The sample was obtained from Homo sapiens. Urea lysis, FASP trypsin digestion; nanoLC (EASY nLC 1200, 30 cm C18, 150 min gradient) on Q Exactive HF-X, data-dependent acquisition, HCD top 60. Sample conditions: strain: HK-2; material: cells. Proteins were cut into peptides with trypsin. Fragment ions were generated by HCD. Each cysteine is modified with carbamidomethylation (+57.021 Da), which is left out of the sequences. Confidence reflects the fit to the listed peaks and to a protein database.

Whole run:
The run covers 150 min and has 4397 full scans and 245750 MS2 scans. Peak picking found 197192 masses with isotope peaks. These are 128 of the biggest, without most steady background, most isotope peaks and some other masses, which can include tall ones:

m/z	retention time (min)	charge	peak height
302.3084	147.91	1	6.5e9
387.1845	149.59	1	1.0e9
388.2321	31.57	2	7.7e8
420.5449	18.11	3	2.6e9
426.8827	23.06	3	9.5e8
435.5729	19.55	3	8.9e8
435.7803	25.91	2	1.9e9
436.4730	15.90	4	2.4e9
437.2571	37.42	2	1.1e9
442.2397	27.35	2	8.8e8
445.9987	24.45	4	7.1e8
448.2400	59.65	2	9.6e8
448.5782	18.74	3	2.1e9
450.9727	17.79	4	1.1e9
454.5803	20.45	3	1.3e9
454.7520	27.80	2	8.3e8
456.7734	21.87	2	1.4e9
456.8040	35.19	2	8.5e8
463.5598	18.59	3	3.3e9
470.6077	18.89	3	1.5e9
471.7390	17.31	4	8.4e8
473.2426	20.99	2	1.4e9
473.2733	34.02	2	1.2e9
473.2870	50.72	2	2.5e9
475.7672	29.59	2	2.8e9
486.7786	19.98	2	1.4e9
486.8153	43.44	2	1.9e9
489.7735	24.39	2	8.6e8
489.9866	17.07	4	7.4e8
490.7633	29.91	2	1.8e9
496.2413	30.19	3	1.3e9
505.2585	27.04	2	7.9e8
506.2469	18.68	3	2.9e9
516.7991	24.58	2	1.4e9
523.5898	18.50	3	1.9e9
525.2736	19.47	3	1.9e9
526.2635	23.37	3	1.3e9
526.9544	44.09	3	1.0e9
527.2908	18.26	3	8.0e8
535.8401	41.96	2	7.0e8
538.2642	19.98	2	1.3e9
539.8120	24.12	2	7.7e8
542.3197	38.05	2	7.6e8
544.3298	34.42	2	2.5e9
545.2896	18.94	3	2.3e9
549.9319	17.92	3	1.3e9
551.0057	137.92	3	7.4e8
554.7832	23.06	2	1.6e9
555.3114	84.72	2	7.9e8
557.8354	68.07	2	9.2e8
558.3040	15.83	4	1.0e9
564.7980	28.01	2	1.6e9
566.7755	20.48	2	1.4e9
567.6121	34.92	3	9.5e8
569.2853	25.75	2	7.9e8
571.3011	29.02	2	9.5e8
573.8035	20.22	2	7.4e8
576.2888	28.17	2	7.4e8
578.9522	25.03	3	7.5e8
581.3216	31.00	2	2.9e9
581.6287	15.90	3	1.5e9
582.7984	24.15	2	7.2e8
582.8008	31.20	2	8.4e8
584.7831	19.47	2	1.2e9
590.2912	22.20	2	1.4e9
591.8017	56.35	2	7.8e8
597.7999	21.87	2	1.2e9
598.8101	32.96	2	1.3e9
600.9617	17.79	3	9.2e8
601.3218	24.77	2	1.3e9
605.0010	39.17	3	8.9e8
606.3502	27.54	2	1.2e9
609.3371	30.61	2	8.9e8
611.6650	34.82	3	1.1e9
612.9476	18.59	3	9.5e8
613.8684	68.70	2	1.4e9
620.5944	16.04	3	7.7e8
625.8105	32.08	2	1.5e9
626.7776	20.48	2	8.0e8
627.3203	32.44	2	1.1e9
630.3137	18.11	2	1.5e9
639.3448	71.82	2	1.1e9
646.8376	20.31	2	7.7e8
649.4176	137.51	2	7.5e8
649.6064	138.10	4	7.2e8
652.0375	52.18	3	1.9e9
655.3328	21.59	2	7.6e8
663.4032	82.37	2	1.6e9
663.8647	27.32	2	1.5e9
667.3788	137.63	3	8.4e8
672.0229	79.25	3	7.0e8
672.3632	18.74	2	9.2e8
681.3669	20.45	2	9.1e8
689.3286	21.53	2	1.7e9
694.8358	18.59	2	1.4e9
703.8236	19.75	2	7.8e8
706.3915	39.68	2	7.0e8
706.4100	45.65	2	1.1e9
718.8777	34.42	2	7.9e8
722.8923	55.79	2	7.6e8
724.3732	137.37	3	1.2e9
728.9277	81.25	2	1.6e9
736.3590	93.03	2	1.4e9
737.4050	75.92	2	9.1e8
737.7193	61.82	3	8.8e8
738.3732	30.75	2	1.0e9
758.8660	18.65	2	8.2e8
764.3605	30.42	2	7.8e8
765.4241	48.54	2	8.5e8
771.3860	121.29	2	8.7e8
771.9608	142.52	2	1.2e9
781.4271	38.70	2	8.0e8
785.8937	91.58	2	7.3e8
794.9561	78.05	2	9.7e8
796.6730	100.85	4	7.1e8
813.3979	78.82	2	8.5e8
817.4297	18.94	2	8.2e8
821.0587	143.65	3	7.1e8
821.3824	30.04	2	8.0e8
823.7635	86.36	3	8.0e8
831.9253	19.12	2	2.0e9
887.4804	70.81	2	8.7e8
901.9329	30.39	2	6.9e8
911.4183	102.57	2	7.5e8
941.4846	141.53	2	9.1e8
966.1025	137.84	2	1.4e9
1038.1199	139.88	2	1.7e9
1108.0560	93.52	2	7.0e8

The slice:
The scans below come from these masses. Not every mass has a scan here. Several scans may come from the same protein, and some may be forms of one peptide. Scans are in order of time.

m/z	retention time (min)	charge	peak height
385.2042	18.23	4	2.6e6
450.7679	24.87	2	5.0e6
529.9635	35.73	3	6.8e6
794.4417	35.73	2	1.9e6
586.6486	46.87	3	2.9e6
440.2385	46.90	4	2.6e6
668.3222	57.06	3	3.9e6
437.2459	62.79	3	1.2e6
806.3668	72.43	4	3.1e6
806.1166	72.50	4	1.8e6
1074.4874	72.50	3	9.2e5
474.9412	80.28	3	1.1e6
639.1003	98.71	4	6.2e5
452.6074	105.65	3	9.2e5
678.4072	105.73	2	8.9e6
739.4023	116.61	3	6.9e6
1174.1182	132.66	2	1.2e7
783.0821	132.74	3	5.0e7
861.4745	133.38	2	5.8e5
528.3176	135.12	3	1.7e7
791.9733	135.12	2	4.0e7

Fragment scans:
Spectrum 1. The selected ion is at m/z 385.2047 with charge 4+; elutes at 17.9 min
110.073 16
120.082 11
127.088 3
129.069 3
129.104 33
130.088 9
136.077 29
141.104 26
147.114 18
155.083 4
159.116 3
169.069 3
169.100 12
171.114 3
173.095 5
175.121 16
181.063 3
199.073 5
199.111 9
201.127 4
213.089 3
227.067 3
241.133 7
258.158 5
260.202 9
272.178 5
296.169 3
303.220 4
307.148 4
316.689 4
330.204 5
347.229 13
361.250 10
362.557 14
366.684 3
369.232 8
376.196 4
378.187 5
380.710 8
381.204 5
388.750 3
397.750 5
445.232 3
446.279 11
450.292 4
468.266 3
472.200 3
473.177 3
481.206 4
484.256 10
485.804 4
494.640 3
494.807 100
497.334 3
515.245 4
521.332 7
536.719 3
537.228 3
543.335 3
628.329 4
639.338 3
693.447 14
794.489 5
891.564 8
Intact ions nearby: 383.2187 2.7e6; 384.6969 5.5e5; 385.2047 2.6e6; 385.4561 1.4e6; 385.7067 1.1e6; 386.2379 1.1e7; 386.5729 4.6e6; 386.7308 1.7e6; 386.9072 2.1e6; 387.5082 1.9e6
Fragment ions: 110.073 imm(H), 129.104 y1-H2O+, 130.088 y1-NH3+, 147.114 y1+, 241.133 b2-NH3+, 258.158 b2+, 307.148 y2+, 378.187 y3+, 484.256 b4+, 515.245 y4+, 628.329 y5+
Best candidate: TRPEPTEVLHACK (99%)
Source protein: Nesprin-2 (SYNE2, Q8WXH0)

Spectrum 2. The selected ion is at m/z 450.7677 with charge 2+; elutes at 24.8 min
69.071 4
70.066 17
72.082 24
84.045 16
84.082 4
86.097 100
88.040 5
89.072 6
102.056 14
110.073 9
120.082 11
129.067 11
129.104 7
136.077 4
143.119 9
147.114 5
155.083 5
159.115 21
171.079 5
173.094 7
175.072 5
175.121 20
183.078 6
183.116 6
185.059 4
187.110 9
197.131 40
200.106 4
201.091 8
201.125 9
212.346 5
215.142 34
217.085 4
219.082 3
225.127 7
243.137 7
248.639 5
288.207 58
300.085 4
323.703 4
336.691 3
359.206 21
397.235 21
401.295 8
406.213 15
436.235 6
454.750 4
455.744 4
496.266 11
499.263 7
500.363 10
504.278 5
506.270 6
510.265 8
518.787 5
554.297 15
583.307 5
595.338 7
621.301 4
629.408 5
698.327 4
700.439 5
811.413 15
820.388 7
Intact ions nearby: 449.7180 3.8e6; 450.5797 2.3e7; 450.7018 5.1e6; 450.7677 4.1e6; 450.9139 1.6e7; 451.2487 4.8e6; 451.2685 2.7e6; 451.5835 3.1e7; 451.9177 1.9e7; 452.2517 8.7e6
Fragment ions: 72.082 imm(V), 84.045 imm(E-H2O), 86.097 imm(L/I), 102.056 a1+, 173.094 a2+, 175.121 y1+, 183.078 b2-H2O+, 201.091 b2+, 288.207 y2+, 401.295 y3+, 500.363 y4+, 629.408 y5+, 700.439 y6+
Best candidate: EAAEVILR (99%)
Source protein: T-complex protein 1 subunit beta (CCT2, P78371)

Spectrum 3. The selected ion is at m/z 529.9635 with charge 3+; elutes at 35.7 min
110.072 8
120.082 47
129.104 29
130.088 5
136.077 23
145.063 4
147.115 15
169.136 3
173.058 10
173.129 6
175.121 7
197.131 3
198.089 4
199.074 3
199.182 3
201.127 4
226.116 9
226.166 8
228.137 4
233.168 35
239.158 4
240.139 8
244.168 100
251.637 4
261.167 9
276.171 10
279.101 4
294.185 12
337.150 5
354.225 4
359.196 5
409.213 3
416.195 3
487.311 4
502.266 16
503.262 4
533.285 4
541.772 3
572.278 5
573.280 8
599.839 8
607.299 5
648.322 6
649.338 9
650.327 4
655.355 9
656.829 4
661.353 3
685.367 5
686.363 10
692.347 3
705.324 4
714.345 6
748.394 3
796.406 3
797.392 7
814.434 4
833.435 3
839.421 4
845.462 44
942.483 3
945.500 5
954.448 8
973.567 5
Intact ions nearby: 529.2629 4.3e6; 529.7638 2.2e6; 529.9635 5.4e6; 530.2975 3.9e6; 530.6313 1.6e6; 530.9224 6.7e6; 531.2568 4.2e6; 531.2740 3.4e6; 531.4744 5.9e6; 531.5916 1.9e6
Fragment ions: 120.082 imm(F), 175.121 y1+, 233.168 a2+, 251.637 y4++, 276.171 y2+, 502.266 y4+, 599.839 y10++, 649.338 y5+, 655.355 y11-H2O++, 845.462 y7+
Best candidate: FIEPQKPVFPETR (99%)
Source protein: Chromosome alignment-maintaining phosphoprotein 1 (CHAMP1, Q96JM3)

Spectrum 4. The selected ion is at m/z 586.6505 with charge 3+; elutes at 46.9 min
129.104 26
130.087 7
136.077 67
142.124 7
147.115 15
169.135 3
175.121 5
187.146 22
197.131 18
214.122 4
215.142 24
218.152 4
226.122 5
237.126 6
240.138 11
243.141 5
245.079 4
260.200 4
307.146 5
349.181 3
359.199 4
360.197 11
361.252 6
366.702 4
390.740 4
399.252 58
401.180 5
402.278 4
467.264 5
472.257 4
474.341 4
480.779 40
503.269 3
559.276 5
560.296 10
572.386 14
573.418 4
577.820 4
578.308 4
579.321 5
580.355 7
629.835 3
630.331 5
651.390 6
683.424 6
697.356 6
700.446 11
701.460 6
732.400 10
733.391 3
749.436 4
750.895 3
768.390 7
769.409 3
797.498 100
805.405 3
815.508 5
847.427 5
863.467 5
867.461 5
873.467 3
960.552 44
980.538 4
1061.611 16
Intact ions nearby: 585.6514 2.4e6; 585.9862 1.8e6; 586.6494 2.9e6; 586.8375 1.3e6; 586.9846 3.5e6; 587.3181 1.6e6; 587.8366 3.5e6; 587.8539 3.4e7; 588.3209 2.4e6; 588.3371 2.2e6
Fragment ions: 129.104 y1-H2O+, 130.087 y1-NH3+, 147.115 y1+, 240.138 b2-H2O+, 307.146 y2+, 349.181 y6++, 503.269 y4+, 560.296 y5+, 629.835 y11++, 630.331 b5-NH3+, 697.356 y6+, 750.895 y13++, 768.390 y7+, 867.461 y8+, 873.467 b7-H2O+, 980.538 y9+
Best candidate: EKLEFMLVAHGPVCK (90%)
Source protein: Fos-related antigen 2 (FOSL2, P15408)

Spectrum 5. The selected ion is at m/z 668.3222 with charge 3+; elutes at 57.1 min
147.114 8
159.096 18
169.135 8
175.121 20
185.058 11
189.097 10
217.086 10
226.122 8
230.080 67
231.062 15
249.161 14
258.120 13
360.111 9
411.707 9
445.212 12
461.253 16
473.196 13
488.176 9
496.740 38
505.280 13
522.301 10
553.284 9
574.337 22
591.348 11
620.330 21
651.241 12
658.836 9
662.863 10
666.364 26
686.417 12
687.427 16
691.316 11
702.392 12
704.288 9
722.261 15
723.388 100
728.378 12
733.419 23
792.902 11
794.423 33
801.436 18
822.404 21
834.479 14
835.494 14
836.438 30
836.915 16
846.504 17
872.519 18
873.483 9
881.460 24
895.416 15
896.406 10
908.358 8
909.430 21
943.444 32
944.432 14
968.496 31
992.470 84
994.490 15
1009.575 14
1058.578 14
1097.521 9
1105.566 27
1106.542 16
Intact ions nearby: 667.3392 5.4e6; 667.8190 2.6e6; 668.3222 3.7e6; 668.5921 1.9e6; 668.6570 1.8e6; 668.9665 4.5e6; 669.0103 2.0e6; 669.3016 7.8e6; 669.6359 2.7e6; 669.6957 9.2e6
Fragment ions: 175.121 y1+, 505.280 y9++, 662.863 y12++, 702.392 y6+, 728.378 y13++, 792.902 y14++
Best candidate: GGGCSEMLMAHAVTQLANR (80%)
Source protein: T-complex protein 1 subunit beta (CCT2, P78371), if the peptide is right

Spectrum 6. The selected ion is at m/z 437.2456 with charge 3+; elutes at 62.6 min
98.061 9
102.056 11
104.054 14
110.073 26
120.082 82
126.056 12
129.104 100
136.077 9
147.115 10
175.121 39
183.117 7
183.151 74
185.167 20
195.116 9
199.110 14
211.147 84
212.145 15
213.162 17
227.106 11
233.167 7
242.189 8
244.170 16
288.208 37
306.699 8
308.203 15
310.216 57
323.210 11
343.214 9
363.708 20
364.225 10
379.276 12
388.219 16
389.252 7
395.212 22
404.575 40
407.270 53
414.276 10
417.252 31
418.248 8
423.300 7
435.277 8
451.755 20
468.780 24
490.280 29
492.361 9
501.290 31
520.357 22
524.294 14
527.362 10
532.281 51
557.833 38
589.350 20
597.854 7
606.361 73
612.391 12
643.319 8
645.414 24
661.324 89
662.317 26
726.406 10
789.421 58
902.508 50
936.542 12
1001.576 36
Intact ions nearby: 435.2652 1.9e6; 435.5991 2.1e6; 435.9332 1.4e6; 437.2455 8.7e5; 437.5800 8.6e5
Fragment ions: 102.056 imm(E), 110.073 imm(H), 120.082 imm(F), 175.121 y1+, 343.214 y3+, 363.708 y6++, 388.219 y10+++, 468.780 y8++, 490.280 y4+, 524.294 y9-H2O++, 589.350 y5+, 726.406 y6+, 936.542 y8+
Best candidate: FPEPLHVFAPR (85%)
Source protein: DNA (cytosine-5)-methyltransferase 1 (DNMT1, P26358)

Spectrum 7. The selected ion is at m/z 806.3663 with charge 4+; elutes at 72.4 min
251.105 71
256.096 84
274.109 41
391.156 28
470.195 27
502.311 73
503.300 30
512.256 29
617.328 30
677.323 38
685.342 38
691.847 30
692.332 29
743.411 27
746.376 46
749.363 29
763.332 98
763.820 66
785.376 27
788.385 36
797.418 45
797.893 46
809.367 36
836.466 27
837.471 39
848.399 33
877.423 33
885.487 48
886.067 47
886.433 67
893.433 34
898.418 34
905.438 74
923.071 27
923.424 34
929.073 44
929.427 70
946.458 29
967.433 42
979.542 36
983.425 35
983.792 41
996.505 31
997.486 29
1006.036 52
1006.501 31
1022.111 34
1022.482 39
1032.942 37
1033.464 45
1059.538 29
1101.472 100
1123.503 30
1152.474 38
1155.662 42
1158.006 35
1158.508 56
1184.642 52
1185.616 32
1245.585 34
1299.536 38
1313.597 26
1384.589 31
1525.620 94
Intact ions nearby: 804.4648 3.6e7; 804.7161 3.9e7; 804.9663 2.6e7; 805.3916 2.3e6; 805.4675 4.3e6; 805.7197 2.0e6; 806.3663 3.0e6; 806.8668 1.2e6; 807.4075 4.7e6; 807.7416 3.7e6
Fragment ions: 256.096 b3-H2O+, 617.328 y7+, 763.332 y14++, 877.423 y9+, 886.067 y24+++, 929.073 y25+++, 967.433 y18++, 983.425 y26+++, 1032.942 y19++, 1101.472 y20++, 1152.474 y11+, 1158.006 y21++, 1158.508 y21++ iso1, 1299.536 y12+, 1384.589 y25-NH3++, 1525.620 y14+
Best candidate: GTDYENVQIHMGTIHPEFCDEMDAGGLGK with an M+1 precursor (85%)
Source protein: Chromosome alignment-maintaining phosphoprotein 1 (CHAMP1, Q96JM3)

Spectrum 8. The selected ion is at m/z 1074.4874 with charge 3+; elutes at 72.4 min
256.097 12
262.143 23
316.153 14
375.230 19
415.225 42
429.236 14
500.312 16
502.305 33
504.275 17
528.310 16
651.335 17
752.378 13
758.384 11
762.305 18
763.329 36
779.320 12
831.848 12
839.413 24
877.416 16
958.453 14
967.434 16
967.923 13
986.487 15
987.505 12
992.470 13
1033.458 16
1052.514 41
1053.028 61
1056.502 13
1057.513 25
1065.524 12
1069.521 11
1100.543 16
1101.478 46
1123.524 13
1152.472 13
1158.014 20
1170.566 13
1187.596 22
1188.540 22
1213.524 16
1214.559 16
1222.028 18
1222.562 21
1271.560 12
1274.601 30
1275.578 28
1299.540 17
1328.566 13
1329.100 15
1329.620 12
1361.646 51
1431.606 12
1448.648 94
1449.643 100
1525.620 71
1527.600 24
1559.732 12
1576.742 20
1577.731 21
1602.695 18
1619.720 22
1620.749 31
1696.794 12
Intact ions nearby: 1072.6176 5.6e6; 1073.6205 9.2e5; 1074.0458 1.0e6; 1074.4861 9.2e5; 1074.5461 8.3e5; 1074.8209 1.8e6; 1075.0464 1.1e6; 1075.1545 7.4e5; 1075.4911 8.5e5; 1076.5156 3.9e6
Fragment ions: 256.097 b3-H2O+, 502.305 y6+, 762.305 b7-NH3+, 763.329 y14++, 779.320 b7+, 831.848 y15++, 877.416 y9+, 967.434 y18++, 1101.478 y20++, 1152.472 y11+, 1158.014 y21++, 1213.524 y22-NH3++, 1222.028 y22++, 1271.560 y23++, 1299.540 y12+, 1328.566 b12-NH3+, 1525.620 y14+, 1559.732 b14+, 1696.794 b15+
Best candidate: GTDYENVQIHMGTIHPEFCDEMDAGGLGK (90%)
Source protein: Chromosome alignment-maintaining phosphoprotein 1 (CHAMP1, Q96JM3)

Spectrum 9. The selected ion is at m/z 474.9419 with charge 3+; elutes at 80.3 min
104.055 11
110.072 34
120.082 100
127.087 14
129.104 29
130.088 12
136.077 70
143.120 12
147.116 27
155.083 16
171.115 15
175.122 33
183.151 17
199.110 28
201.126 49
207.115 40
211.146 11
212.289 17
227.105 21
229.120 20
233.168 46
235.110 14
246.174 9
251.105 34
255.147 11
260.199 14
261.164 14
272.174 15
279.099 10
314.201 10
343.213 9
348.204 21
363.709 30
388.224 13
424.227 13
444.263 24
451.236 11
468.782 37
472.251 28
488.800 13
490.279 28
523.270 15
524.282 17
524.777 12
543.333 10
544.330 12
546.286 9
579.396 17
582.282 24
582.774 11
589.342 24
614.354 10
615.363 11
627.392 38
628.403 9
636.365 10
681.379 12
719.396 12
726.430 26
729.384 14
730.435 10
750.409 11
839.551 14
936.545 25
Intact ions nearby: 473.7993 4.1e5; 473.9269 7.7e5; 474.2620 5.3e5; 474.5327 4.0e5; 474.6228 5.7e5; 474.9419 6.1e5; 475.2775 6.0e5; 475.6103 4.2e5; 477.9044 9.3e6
Relative to scan 6, this peptide measures about 113.09 Da heavier. Recurring here: scan 6's y1+, y3+, y4+, y5+, y6++, y8+ and y8++.
Fragment ions: 110.072 imm(H), 120.082 imm(F), 175.122 y1+, 233.168 a2+, 255.147 y2-NH3+, 261.164 b2+, 272.174 y2+, 343.213 y3+, 348.204 int PLH, 363.709 y6++, 468.782 y8++, 490.279 y4+, 524.282 y9-H2O++, 524.777 y9-NH3++, 589.342 y5+, 936.545 y8+
Best candidate: LFPEPLHVFAPR (99%)
Source protein: DNA (cytosine-5)-methyltransferase 1 (DNMT1, P26358)

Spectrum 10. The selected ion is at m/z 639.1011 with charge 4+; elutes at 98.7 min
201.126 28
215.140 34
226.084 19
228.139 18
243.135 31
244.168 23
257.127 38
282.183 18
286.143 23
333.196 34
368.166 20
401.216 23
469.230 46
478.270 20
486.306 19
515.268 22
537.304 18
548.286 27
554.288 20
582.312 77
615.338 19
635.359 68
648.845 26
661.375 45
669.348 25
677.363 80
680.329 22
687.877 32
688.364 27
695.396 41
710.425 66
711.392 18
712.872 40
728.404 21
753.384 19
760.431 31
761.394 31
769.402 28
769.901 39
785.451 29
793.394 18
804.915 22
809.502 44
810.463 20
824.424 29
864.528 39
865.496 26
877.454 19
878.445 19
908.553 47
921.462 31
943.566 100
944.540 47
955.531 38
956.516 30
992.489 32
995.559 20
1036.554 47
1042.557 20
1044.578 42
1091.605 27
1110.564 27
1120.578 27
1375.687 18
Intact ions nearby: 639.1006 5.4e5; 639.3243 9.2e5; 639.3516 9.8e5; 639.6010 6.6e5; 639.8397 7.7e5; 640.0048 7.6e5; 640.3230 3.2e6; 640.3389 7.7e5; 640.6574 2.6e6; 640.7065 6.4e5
Fragment ions: 469.230 b4+, 582.312 b5+, 687.877 y12++, 695.396 b6+, 824.424 b7+, 921.462 b8-NH3+, 943.566 y8+, 1044.578 y9+
Best candidate: HSMILLENQIGCLTPELSELKK (90%)
Source protein: Nesprin-2 (SYNE2, Q8WXH0)

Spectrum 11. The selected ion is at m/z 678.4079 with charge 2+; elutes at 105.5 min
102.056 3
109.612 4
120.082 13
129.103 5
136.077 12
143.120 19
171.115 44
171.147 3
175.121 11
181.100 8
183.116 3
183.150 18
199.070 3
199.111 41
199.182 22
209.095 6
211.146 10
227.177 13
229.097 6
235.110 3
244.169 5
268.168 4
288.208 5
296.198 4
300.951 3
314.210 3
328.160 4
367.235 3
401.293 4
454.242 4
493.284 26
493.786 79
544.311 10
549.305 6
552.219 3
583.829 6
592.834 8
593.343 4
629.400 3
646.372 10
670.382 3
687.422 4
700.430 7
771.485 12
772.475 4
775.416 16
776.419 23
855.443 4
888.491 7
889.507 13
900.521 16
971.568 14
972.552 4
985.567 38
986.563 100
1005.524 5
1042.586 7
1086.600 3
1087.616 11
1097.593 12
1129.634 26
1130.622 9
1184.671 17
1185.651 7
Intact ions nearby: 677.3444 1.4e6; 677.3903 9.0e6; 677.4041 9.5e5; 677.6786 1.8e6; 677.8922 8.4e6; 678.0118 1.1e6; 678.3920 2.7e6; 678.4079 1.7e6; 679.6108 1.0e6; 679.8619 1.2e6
Relative to scan 2, this peptide measures about 455.28 Da heavier. Recurring here: scan 2's y1+, y2+, y3+, y5+ and y6+.
Fragment ions: 102.056 imm(E), 175.121 y1+, 199.182 a2+, 227.177 b2+, 288.208 y2+, 296.198 b3-H2O+, 314.210 b3+, 367.235 b4-H2O+, 401.293 y3+, 629.400 y5+, 700.430 y6+, 771.485 y7+, 900.521 y8+, 971.568 y9+, 1042.586 y10+, 1129.634 y11+
Best candidate: LLSAAEAAEVILR (99%)
Source protein: T-complex protein 1 subunit beta (CCT2, P78371)

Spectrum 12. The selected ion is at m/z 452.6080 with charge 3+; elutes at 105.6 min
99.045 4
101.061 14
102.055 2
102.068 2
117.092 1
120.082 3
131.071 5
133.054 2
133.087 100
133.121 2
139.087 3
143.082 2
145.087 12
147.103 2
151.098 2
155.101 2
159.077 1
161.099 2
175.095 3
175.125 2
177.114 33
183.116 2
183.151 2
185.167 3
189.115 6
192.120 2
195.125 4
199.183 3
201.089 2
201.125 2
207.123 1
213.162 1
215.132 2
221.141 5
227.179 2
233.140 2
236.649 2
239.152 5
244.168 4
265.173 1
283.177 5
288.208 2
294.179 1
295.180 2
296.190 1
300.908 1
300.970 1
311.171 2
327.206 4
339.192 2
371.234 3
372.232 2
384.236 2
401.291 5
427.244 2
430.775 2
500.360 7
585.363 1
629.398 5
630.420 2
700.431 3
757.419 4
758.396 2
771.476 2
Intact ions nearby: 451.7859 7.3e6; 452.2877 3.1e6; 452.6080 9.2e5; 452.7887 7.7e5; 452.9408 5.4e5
The same neutral mass as scan 11, in a different charge state and at about the same time. The peaks in common include that scan's b2+, y2+, y3+, y5+, y6+ and y7+.
Fragment ions: 102.055 imm(E), 199.183 a2+, 227.179 b2+, 288.208 y2+, 401.291 y3+, 500.360 y4+, 629.398 y5+, 700.431 y6+, 771.476 y7+
Best candidate: LLSAAEAAEVILR (90%)
Source protein: T-complex protein 1 subunit beta (CCT2, P78371)

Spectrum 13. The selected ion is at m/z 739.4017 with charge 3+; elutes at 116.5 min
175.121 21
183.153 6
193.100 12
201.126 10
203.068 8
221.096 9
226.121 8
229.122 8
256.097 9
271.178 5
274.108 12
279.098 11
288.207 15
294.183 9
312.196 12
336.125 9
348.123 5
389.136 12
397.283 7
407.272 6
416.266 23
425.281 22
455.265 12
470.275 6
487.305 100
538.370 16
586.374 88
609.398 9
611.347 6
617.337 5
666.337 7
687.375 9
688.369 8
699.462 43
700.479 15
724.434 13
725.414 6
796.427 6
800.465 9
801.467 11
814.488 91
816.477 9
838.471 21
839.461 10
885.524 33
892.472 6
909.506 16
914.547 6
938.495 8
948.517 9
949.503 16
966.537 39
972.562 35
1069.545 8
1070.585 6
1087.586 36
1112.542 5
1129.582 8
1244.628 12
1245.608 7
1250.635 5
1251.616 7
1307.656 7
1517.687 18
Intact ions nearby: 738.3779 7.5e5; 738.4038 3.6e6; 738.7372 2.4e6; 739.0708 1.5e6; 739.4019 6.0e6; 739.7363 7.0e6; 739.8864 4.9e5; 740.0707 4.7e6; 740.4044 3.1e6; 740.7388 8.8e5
Fragment ions: 175.121 y1+, 183.153 a2+, 193.100 int GY-CO, 201.126 int DL-CO, 203.068 int DS, 221.096 int GY, 229.122 int DL, 256.097 int DSA-H2O, 271.178 y2-NH3+, 274.108 int DSA, 279.098 int YD, 288.207 y2+, 294.183 b3-H2O+, 312.196 b3+, 336.125 int GYD, 389.136 int DSAD, 397.283 a4+, 407.272 b4-H2O+, 416.266 y3+, 425.281 b4+, 470.275 y4-NH3+, 487.305 y4+, 538.370 b5+, 586.374 y5+, 609.398 b6+, 611.347 int PTIIAD, 699.462 y6+, 724.434 b7+, 814.488 y7+, 838.471 b8+, 885.524 y8+, 909.506 b9+, 948.517 b10-H2O+, 949.503 b10-NH3+, 966.537 b10+, 972.562 y9+, 1087.586 y10+, 1244.628 b12+, 1250.635 y11+
Best candidate: LPTIIADNAGYDSADLVAQLR (98%)
Source protein: T-complex protein 1 subunit beta (CCT2, P78371)

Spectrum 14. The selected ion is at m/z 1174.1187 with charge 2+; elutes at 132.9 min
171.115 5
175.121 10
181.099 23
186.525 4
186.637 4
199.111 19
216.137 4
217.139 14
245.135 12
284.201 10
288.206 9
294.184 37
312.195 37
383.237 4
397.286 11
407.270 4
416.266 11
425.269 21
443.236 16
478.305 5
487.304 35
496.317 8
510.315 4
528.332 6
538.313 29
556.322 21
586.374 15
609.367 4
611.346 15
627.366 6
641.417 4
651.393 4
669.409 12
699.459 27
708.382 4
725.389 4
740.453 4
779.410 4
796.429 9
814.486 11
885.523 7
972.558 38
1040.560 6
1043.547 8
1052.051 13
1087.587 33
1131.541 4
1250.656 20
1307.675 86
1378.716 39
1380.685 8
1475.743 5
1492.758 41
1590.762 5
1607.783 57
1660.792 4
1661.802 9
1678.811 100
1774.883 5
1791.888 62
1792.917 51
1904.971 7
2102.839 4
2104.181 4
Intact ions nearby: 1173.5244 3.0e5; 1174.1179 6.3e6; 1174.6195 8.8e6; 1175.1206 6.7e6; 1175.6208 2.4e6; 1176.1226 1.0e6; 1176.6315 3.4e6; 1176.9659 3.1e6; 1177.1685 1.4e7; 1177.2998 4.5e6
Against scan 13, this peptide measures about 131.04 Da heavier. Shared peaks include that scan's y4+, y5+, y6+, y7+, y8+, y9+, y10+ and y11+. Shifted by that mass: scan 13's b3+ to 443.236 (b4+ here), b4+ to 556.322 (b5+ here), b5+ to 669.409 (b6+ here), b6+ to 740.453 (b7+ here), b9+ to 1040.560 (b10+ here).
Fragment ions: 171.115 int VA, 175.121 y1+, 181.099 int PT-H2O, 199.111 int PT, 217.139 a2+, 245.135 b2+, 284.201 int LVA, 288.206 y2+, 294.184 int LPT-H2O, 312.195 int LPT, 416.266 y3+, 443.236 b4+, 487.304 y4+, 496.317 int PTIIA, 538.313 b5-H2O+, 556.322 b5+, 586.374 y5+, 611.346 int PTIIAD, 641.417 a6+, 651.393 b6-H2O+, 669.409 b6+, 699.459 y6+, 740.453 b7+, 814.486 y7+, 885.523 y8+, 972.558 y9+, 1040.560 b10+, 1043.547 y20-NH3++, 1052.051 y20++, 1087.587 y10+, 1250.656 y11+, 1307.675 y12+, 1378.716 y13+, 1475.743 y14-NH3+, 1492.758 y14+, 1590.762 y15-NH3+, 1607.783 y15+, 1661.802 y16-NH3+, 1678.811 y16+, 1774.883 y17-NH3+
Best candidate: MLPTIIADNAGYDSADLVAQLR (99%)
Source protein: T-complex protein 1 subunit beta (CCT2, P78371)

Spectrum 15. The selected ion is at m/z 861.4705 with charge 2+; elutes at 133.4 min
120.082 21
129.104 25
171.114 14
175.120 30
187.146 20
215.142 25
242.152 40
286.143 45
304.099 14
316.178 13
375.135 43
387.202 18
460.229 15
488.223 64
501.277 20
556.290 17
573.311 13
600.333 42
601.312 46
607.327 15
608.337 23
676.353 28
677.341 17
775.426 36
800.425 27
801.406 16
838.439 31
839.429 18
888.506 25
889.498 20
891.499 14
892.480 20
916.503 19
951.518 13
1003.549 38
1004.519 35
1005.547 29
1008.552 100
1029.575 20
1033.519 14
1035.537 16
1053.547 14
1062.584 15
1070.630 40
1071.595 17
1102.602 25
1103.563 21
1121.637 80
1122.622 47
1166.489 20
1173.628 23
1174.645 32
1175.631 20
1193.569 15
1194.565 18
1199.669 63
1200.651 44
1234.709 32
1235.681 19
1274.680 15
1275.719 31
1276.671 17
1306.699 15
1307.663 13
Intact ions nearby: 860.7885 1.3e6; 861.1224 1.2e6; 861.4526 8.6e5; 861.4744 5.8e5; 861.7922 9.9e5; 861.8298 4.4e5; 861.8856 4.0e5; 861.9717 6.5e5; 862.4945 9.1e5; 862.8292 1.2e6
Fragment ions: 120.082 imm(F), 129.104 y1-H2O+, 171.114 b2+, 286.143 b3+, 304.099 int GDM, 375.135 int GDMA, 460.229 a5+, 488.223 b5+, 573.311 a6+, 601.312 b6+, 608.337 y5+, 838.439 y7+, 951.518 y8+, 1008.552 y9+, 1121.637 y10+, 1234.709 y11+
Best candidate: IGDMAILGITESFQVK (99%)
Source protein: T-complex protein 1 subunit beta (CCT2, P78371)

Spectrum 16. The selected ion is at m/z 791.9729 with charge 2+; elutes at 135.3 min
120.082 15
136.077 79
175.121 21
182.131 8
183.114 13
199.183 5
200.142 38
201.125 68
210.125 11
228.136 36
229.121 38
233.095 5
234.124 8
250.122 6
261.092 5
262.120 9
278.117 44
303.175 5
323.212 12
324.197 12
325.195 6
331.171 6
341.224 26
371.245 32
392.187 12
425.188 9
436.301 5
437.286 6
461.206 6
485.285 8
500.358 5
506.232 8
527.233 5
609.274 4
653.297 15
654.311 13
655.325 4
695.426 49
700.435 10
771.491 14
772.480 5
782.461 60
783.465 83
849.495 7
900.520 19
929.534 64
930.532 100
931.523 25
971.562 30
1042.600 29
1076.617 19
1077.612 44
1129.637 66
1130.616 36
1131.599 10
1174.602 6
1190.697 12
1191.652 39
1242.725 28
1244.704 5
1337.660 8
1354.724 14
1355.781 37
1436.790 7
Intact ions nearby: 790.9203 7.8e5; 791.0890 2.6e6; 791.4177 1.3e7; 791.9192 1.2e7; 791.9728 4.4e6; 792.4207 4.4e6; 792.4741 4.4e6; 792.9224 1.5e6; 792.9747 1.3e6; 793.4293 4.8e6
Relative to scan 12, this peptide measures about 227.13 Da heavier. The peaks in common include that scan's y4+, y6+ and y7+.
Fragment ions: 175.121 y1+, 200.142 a2+, 210.125 b2-H2O+, 228.136 b2+, 323.212 b3-H2O+, 324.197 b3-NH3+, 341.224 b3+, 436.301 b4-H2O+, 437.286 b4-NH3+, 500.358 y4+, 700.435 y6+, 771.491 y7+, 783.465 precursor-NH3++, 900.520 y8+, 971.562 y9+, 1042.600 y10+, 1129.637 y11+, 1242.725 y12+, 1355.781 y13+
Best candidate: QVLLSAAEAAEVILR (99%)
Source protein: T-complex protein 1 subunit beta (CCT2, P78371)

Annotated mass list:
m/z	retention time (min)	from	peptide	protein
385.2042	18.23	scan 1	TRPEPTEVLHACK	SYNE2
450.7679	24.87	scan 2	EAAEVILR	CCT2
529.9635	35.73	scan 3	FIEPQKPVFPETR	CHAMP1
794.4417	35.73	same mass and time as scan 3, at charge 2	FIEPQKPVFPETR	CHAMP1
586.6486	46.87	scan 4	EKLEFMLVAHGPVCK	FOSL2
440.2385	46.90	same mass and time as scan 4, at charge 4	EKLEFMLVAHGPVCK	FOSL2
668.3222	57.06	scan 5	GGGCSEMLMAHAVTQLANR (uncertain)	CCT2, if the peptide is right
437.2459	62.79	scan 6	FPEPLHVFAPR	DNMT1
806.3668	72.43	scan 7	GTDYENVQIHMGTIHPEFCDEMDAGGLGK with an M+1 precursor	CHAMP1
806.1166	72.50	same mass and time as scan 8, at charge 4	GTDYENVQIHMGTIHPEFCDEMDAGGLGK	CHAMP1
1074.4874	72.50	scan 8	GTDYENVQIHMGTIHPEFCDEMDAGGLGK	CHAMP1
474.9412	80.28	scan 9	LFPEPLHVFAPR	DNMT1
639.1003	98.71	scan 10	HSMILLENQIGCLTPELSELKK	SYNE2
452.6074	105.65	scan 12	LLSAAEAAEVILR	CCT2
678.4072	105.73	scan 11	LLSAAEAAEVILR	CCT2
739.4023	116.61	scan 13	LPTIIADNAGYDSADLVAQLR	CCT2
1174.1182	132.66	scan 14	MLPTIIADNAGYDSADLVAQLR	CCT2
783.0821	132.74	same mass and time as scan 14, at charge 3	MLPTIIADNAGYDSADLVAQLR	CCT2
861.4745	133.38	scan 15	IGDMAILGITESFQVK	CCT2
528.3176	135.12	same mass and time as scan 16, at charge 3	QVLLSAAEAAEVILR	CCT2
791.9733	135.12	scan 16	QVLLSAAEAAEVILR	CCT2

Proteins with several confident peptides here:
- Scans 1 and 10: 2 peptides of Nesprin-2 (SYNE2, Q8WXH0). These scans cover residues 1795-1816 and 4230-4242 of its 6885 residues.
- Scans 2, 11, 12, 13, 14, 15 and 16: 6 peptides of T-complex protein 1 subunit beta (CCT2, P78371). These scans cover residues 445-466, 485-500 and 502-516 of its 535 residues. Scan 5 may belong here too.
- Scans 3, 7 and 8: 2 peptides of Chromosome alignment-maintaining phosphoprotein 1 (CHAMP1, Q96JM3). These scans cover residues 23-51 and 485-497 of its 812 residues.
- Scans 6 and 9: 2 peptides of DNA (cytosine-5)-methyltransferase 1 (DNMT1, P26358). These scans cover residues 1326-1337 of its 1616 residues.